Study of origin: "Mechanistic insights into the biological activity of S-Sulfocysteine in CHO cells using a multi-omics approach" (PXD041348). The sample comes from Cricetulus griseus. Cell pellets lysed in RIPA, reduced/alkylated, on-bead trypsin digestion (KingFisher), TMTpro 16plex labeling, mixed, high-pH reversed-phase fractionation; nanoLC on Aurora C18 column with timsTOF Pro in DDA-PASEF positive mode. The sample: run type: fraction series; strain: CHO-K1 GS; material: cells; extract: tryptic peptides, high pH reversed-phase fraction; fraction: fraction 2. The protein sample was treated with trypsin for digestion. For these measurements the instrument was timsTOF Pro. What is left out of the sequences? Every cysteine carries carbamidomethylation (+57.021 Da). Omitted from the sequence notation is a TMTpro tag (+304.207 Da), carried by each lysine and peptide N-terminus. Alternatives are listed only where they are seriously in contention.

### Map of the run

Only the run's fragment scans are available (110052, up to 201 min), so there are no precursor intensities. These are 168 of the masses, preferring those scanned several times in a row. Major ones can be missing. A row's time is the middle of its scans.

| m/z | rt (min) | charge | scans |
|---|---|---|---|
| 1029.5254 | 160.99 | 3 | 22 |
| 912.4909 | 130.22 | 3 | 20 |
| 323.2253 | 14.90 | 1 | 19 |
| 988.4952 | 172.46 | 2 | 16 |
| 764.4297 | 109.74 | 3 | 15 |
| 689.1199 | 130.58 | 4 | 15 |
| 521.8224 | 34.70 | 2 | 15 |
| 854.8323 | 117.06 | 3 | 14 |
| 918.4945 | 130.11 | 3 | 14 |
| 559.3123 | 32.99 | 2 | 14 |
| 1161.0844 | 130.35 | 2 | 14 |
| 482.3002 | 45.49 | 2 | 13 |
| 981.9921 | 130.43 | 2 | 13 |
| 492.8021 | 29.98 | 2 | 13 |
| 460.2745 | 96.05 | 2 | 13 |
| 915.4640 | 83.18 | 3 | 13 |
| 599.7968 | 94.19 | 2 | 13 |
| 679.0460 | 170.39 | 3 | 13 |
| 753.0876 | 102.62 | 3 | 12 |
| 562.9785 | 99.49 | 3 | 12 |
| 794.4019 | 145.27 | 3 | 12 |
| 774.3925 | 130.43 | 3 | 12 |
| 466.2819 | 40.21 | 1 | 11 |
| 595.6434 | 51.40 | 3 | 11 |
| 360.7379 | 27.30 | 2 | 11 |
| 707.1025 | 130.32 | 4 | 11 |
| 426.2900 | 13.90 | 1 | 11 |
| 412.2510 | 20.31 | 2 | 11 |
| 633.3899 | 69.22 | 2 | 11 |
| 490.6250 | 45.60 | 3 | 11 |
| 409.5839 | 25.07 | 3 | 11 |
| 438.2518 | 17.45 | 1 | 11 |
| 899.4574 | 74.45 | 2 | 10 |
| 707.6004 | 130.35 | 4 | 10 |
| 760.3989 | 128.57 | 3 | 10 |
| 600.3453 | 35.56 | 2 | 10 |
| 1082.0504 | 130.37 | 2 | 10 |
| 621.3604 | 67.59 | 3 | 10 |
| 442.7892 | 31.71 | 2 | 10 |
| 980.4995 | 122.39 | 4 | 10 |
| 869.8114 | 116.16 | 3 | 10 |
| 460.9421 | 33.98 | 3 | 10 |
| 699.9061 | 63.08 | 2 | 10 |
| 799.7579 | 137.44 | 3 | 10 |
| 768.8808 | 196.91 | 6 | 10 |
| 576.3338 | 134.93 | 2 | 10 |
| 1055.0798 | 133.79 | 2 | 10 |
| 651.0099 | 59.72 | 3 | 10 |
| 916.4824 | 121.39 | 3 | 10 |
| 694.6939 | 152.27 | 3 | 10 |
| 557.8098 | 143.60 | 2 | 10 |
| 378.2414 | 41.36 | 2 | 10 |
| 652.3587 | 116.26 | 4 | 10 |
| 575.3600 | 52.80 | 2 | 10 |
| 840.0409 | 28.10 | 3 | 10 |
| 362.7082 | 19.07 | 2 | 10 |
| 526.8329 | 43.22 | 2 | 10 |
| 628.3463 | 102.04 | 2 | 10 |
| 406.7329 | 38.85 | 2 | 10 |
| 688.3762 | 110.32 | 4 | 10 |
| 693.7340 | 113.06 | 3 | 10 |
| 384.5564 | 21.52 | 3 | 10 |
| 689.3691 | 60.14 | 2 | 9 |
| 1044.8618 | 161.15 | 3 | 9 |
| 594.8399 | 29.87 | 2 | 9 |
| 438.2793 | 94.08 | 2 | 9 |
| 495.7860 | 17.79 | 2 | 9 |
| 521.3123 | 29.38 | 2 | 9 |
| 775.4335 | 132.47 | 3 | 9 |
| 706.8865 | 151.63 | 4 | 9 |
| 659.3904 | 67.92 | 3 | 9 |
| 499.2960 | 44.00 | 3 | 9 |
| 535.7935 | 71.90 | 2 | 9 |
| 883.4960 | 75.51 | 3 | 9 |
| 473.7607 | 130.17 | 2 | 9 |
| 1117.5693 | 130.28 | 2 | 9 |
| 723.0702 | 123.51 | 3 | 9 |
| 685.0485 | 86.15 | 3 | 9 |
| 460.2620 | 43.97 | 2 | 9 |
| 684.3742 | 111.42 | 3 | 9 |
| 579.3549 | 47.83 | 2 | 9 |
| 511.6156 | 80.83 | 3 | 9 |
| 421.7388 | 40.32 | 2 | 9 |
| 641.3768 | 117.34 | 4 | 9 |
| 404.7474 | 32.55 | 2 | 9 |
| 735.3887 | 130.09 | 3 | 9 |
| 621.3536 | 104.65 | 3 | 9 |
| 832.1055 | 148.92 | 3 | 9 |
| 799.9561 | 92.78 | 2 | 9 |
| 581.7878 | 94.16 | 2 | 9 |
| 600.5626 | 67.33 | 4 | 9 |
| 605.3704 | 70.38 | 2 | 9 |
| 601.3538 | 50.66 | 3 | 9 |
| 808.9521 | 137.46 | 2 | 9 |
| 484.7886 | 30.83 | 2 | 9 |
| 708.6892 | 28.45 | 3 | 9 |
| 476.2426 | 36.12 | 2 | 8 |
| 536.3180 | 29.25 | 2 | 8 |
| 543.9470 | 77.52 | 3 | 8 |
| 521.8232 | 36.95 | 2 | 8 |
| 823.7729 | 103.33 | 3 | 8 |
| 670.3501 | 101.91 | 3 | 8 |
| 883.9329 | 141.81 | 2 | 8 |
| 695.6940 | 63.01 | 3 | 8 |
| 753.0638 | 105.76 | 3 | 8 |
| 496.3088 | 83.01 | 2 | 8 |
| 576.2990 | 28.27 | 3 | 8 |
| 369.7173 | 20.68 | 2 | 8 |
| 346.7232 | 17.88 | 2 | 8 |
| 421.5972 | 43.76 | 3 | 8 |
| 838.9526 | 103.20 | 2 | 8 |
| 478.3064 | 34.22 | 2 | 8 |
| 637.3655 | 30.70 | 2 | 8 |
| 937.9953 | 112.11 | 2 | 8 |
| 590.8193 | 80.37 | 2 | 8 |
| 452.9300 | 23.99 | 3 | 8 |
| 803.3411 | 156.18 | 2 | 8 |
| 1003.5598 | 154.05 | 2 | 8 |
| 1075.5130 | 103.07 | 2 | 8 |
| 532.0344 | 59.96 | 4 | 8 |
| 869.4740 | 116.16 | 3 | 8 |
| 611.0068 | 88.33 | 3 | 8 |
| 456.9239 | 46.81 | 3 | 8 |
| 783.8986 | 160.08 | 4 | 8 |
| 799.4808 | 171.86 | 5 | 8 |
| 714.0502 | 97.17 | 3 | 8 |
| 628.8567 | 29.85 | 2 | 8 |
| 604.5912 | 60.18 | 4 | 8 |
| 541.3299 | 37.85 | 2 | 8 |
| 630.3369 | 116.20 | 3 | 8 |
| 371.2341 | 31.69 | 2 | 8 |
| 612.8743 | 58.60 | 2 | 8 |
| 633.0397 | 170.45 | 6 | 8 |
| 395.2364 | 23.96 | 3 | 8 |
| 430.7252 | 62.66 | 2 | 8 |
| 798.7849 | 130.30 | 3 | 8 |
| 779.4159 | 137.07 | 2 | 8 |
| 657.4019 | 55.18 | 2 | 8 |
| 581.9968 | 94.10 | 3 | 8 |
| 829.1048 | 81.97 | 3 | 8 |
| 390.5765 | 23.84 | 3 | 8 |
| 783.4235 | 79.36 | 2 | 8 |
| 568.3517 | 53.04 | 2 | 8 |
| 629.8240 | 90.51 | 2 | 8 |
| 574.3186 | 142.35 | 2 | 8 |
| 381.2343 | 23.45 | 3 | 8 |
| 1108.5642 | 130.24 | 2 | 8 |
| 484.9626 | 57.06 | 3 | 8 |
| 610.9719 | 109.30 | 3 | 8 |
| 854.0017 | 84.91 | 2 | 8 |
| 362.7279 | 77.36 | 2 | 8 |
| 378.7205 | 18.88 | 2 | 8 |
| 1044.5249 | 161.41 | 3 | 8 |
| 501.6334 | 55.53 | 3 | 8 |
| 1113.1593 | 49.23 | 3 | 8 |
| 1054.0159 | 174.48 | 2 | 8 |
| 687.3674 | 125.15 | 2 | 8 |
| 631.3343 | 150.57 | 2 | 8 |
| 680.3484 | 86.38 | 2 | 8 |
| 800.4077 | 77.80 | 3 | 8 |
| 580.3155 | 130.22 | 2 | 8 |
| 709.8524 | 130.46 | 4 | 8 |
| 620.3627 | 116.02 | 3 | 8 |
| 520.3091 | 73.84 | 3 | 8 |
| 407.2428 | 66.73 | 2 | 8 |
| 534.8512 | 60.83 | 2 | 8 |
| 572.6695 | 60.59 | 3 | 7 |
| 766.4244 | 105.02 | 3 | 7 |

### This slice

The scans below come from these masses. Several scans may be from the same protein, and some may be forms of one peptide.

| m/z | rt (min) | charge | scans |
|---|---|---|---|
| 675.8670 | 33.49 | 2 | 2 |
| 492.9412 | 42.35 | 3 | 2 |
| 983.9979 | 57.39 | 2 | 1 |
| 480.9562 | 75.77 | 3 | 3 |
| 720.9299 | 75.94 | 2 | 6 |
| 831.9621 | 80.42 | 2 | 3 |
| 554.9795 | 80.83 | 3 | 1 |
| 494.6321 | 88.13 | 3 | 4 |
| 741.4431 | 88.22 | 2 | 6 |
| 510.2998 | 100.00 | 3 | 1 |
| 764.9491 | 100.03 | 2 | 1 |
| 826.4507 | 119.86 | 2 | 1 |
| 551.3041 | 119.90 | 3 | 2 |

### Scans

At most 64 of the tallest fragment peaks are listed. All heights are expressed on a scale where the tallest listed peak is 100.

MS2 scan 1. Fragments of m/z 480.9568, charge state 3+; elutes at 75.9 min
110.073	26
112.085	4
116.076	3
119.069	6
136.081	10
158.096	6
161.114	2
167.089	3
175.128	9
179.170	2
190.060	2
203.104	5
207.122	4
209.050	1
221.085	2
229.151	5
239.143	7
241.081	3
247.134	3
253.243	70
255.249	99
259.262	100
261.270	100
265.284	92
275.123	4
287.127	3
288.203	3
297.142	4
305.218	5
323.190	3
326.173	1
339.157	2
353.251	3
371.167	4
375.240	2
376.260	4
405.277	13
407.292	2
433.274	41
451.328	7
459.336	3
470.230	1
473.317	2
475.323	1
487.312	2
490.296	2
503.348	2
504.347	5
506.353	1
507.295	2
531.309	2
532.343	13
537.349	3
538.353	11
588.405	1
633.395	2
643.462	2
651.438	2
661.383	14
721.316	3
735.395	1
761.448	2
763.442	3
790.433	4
Marked peaks:
- 538.353: y2 +SK
- 651.438: y3 +L
- 433.274: b1 +Q
- 532.343: b2 +V
- 661.383: b3 +E
- 790.433: b4 +E
- 405.277: a1
- 504.347: a2
- 633.395: a3
- 305.218: cleaved tag
First choice: QVEELSK, near certain

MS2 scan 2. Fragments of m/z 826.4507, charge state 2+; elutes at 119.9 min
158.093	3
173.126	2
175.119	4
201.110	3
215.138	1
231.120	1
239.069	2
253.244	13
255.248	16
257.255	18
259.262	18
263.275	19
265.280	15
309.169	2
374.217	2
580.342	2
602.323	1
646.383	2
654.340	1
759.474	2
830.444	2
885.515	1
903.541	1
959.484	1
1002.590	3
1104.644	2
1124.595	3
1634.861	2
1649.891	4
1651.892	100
Marked peaks:
- 175.119: y1 +R
- 374.217: y3 +QA
- 602.323: y5 +LD
- 830.444: y7 +VE
- 959.484: y8 +E
- 580.342: b2 +QF
- 158.093: y1-NH3
- 903.541: b5-H2O
- 1651.892: precursor
First choice: QFLEVELDQAR, very likely

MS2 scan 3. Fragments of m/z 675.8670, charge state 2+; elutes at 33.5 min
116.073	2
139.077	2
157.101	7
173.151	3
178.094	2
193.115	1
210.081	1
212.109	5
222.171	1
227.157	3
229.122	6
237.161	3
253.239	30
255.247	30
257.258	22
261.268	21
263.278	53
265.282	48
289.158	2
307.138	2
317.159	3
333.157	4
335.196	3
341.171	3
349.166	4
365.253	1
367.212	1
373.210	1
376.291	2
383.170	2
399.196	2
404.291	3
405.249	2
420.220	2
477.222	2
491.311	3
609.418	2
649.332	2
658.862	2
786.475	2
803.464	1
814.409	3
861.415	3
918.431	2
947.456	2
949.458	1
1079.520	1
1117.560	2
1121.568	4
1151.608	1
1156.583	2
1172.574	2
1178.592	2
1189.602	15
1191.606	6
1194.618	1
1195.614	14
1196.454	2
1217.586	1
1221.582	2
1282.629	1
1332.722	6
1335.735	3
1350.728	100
Marked peaks:
- 420.220: y4
- 649.332: y6 +TQ
- 947.456: y9 +SPN
- 491.311: b2 +VS
- 803.464: b5 +PNT
- 376.291: a1
- 1350.728: precursor
First choice: VSPNTQSGTR, very likely

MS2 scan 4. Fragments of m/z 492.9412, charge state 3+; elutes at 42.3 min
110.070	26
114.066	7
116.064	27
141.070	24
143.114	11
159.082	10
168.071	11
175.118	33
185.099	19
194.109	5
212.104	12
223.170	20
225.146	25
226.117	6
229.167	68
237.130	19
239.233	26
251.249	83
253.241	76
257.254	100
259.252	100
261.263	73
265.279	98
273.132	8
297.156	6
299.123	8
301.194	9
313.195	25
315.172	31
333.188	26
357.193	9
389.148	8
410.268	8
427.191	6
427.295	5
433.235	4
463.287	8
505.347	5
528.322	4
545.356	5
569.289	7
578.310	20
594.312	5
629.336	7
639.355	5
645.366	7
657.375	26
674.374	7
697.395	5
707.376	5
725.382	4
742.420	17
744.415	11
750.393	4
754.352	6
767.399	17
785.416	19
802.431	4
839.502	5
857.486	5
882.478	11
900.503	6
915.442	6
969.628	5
Marked peaks:
- 175.118: y1 +R
- 545.356: y4 +TLR
- 463.287: b2 +TG
- 578.310: b3 +D
- 528.322: y4-NH3
- 657.375: y5-NH3
- 882.478: y7-NH3
- 785.416: b5-H2O
- 915.442: b6-NH3
First choice: TGDPQETLRR, very likely

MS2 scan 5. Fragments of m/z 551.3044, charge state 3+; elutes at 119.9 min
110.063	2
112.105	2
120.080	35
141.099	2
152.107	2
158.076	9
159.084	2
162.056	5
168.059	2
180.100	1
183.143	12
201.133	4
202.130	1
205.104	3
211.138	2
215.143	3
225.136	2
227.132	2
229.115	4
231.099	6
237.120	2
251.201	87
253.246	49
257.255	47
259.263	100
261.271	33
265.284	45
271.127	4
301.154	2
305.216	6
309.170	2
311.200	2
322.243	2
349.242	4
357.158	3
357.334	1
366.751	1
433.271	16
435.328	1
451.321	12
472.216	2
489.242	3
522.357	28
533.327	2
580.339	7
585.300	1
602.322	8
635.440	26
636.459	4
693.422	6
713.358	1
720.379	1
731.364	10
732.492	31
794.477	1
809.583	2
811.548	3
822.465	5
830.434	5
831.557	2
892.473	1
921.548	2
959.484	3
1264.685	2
The same neutral mass as scan 2, in a different charge state and at about the same time. Shared peaks include that scan's b2, y5, y7 and y8.
Marked peaks:
- 489.242: y4
- 602.322: y5 +L
- 731.364: y6 +E
- 830.434: y7 +V
- 959.484: y8 +E
- 433.271: b1 +Q
- 580.339: b2 +F
- 693.422: b3 +L
- 822.465: b4 +E
- 472.216: y4-NH3
- 585.300: y5-NH3
- 713.358: y6-H2O
- 120.080: imm. F
- 305.216: cleaved tag
First choice: QFLEVELDQAR, near certain

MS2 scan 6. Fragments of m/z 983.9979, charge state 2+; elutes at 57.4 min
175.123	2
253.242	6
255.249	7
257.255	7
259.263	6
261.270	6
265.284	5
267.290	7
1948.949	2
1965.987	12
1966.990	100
Marked peaks:
- 1966.990: precursor
First choice: AFQAQGGESQQEVQR, toss-up

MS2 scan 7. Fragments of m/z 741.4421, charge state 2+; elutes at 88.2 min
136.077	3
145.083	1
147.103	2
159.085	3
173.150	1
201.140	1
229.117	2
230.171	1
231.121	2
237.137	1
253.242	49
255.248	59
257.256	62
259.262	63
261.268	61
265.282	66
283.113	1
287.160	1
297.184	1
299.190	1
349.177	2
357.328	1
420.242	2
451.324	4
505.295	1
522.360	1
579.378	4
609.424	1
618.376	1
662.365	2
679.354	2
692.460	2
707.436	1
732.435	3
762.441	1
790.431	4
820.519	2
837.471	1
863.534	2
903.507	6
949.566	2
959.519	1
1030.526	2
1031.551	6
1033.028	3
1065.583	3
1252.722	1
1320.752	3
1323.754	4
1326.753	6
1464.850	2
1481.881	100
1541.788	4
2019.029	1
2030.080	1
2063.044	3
Marked peaks:
- 451.324: y1 +K
- 579.378: y2 +Q
- 692.460: y3 +L
- 820.519: y4 +Q
- 949.566: y5 +E
- 420.242: b1 +D
- 662.365: b3 +LE
- 790.431: b4 +Q
- 903.507: b5 +L
- 1031.551: b6 +Q
- 732.435: precursor-H2O²⁺
- 1481.881: precursor
First choice: DLEQLQK, very likely

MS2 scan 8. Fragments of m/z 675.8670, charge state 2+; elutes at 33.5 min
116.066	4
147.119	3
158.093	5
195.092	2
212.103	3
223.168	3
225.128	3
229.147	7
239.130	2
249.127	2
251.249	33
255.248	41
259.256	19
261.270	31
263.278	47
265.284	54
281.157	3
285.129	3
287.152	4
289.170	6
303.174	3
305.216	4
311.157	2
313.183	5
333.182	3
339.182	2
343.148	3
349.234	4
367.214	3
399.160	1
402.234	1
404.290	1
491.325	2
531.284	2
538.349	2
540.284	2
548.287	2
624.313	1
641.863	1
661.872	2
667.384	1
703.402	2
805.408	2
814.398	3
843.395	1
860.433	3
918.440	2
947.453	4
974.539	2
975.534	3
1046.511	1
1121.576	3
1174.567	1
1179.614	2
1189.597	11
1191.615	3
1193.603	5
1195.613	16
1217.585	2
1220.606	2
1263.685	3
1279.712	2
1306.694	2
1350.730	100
Marked peaks:
- 333.182: y3 +GTR
- 548.287: y5 +QS
- 860.433: y8 +PNT
- 947.453: y9 +S
- 404.290: b1 +V
- 491.325: b2 +S
- 158.093: y1-NH3
- 843.395: y8-NH3
- 305.216: cleaved tag
First choice: VSPNTQSGTR, very likely

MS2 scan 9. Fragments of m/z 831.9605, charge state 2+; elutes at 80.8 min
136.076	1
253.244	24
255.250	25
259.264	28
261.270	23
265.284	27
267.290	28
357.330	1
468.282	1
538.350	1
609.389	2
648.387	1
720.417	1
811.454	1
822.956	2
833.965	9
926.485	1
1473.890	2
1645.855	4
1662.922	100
Marked peaks:
- 538.350: y2 +SK
- 609.389: y3 +A
- 648.387: b3 +LTE
- 811.454: b4 +Y
- 926.485: b5 +D
- 720.417: y4-NH3
- 822.956: precursor-H2O²⁺
- 1662.922: precursor
- 136.076: imm. Y
First choice: LTEYDQASK, very likely

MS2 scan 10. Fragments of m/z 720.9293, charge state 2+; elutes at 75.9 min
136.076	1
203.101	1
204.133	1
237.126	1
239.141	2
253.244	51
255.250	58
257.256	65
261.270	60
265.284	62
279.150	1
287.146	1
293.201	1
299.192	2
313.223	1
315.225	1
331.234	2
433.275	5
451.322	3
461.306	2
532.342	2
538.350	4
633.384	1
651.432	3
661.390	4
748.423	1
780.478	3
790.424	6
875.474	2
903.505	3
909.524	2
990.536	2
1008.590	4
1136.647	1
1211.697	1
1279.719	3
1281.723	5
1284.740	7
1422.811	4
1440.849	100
Same neutral mass as scan 1, at another charge and at about the same time. Shared peaks include that scan's b1, b2, b3, b4, y2 and y3.
Marked peaks:
- 451.322: y1 +K
- 538.350: y2 +S
- 651.432: y3 +L
- 780.478: y4 +E
- 909.524: y5 +E
- 1008.590: y6 +V
- 433.275: b1 +Q
- 532.342: b2 +V
- 661.390: b3 +E
- 790.424: b4 +E
- 903.505: b5 +L
- 990.536: b6 +S
- 633.384: a3
- 1440.849: precursor
First choice: QVEELSK, very likely

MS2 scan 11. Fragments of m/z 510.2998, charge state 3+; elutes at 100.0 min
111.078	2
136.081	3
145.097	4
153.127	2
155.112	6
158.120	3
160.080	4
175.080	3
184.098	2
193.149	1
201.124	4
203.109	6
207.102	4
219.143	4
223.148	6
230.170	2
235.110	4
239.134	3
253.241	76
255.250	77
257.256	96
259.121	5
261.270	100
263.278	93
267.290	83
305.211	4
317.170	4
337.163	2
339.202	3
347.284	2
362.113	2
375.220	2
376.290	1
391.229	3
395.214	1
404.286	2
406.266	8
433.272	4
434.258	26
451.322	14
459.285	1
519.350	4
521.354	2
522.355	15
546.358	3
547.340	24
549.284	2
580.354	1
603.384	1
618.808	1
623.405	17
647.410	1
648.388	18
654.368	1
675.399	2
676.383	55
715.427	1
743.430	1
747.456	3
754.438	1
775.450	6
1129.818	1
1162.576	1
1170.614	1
Marked peaks:
- 451.322: y1 +K
- 522.355: y2 +A
- 623.405: y3 +T
- 754.438: y4 +M
- 434.258: b1 +E
- 547.340: b2 +L
- 676.383: b3 +E
- 775.450: b4 +V
- 406.266: a1
- 519.350: a2
- 648.388: a3
- 747.456: a4
First choice: ELEVMTAK, near certain

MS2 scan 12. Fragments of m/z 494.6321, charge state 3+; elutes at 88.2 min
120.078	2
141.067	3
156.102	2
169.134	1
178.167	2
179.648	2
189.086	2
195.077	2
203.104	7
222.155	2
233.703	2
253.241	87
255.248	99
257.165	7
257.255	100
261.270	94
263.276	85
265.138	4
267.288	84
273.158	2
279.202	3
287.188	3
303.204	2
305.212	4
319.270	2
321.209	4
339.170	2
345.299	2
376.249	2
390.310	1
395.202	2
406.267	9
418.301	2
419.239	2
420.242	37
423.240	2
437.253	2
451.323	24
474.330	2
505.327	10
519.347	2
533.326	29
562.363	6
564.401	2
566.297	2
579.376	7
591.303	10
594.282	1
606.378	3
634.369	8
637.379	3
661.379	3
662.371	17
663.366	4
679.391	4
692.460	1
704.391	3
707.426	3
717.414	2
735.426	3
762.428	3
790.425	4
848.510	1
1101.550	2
The same neutral mass as scan 7, in a different charge state and at about the same time. The peaks in common include that scan's b1, b3, b4, y1, y2 and y3.
Marked peaks:
- 451.323: y1 +K
- 579.376: y2 +Q
- 692.460: y3 +L
- 420.242: b1 +D
- 533.326: b2 +L
- 662.371: b3 +E
- 790.425: b4 +Q
- 562.363: y2-NH3
- 505.327: a2
- 634.369: a3
- 762.428: a4
- 305.212: cleaved tag
First choice: DLEQLQK, near certain

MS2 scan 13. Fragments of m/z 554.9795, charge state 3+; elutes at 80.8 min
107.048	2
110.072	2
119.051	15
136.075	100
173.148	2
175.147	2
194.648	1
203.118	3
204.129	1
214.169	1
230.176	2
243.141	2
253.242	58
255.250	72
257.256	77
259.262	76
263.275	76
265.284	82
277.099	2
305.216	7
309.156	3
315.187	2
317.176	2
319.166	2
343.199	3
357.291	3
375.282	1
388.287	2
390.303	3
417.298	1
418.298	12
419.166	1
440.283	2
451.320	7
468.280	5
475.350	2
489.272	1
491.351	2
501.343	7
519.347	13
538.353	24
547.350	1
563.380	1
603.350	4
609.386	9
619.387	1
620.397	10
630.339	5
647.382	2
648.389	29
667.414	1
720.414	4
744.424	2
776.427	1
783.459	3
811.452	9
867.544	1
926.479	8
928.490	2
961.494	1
The same neutral mass as scan 9, at another charge and at about the same time. Shared peaks include that scan's b3, b4, b5, y2 and y3.
Marked peaks:
- 451.320: y1 +K
- 538.353: y2 +S
- 609.386: y3 +A
- 418.298: b1 +L
- 519.347: b2 +T
- 648.389: b3 +E
- 811.452: b4 +Y
- 926.479: b5 +D
- 720.414: y4-NH3
- 390.303: a1
- 491.351: a2
- 620.397: a3
- 783.459: a4
- 136.075: imm. Y
- 305.216: cleaved tag
First choice: LTEYDQASK, near certain

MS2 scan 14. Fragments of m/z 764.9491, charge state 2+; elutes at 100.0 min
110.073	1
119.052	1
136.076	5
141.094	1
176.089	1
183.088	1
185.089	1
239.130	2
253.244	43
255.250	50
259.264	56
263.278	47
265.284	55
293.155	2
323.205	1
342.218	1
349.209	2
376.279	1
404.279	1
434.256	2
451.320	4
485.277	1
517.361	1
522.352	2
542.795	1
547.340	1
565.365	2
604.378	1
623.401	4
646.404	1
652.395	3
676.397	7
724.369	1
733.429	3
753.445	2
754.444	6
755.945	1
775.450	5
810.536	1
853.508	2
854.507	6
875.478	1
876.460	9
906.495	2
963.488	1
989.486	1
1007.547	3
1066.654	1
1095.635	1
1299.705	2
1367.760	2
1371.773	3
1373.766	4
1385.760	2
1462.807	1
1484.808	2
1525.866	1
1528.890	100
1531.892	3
Same neutral mass as scan 11, at another charge and at about the same time. The peaks in common include that scan's b1, b2, b3, b4, y1, y2, y3 and y4.
Marked peaks:
- 451.320: y1 +K
- 522.352: y2 +A
- 623.401: y3 +T
- 754.444: y4 +M
- 853.508: y5 +V
- 1095.635: y7 +LE
- 434.256: b1 +E
- 547.340: b2 +L
- 676.397: b3 +E
- 775.450: b4 +V
- 906.495: b5 +M
- 1007.547: b6 +T
- 755.945: precursor-H2O²⁺
- 1528.890: precursor
First choice: ELEVMTAK, very likely

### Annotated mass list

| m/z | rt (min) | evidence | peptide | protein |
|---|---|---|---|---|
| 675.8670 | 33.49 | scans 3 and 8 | VSPNTQSGTR | Numa1 |
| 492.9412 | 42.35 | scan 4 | TGDPQETLRR | Numa1 |
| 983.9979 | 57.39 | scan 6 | AFQAQGGESQQEVQR (uncertain) | Numa1, if the peptide is right |
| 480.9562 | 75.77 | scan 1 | QVEELSK | Numa1 |
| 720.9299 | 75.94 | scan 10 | QVEELSK | Numa1 |
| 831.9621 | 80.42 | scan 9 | LTEYDQASK | Numa1 |
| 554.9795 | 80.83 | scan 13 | LTEYDQASK | Numa1 |
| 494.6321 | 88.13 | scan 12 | DLEQLQK | Numa1 |
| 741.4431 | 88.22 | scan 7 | DLEQLQK | Numa1 |
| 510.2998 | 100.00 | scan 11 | ELEVMTAK | Numa1 |
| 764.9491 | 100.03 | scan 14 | ELEVMTAK | Numa1 |
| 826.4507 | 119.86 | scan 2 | QFLEVELDQAR | Numa1 |
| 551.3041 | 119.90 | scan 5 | QFLEVELDQAR | Numa1 |

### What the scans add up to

- Scans 1, 2, 3, 4, 5, 7, 8, 9, 10, 11, 12, 13 and 14: 7 peptides of Nuclear mitotic apparatus protein 1 isoform X2 (Numa1, A0A9J7JDF8). These scans cover residues 1463-1473, 1504-1511, 1550-1556, 1558-1566, 1637-1643, 1957-1966 and 2076-2085 of its 2110 residues. Scan 6 may belong here too.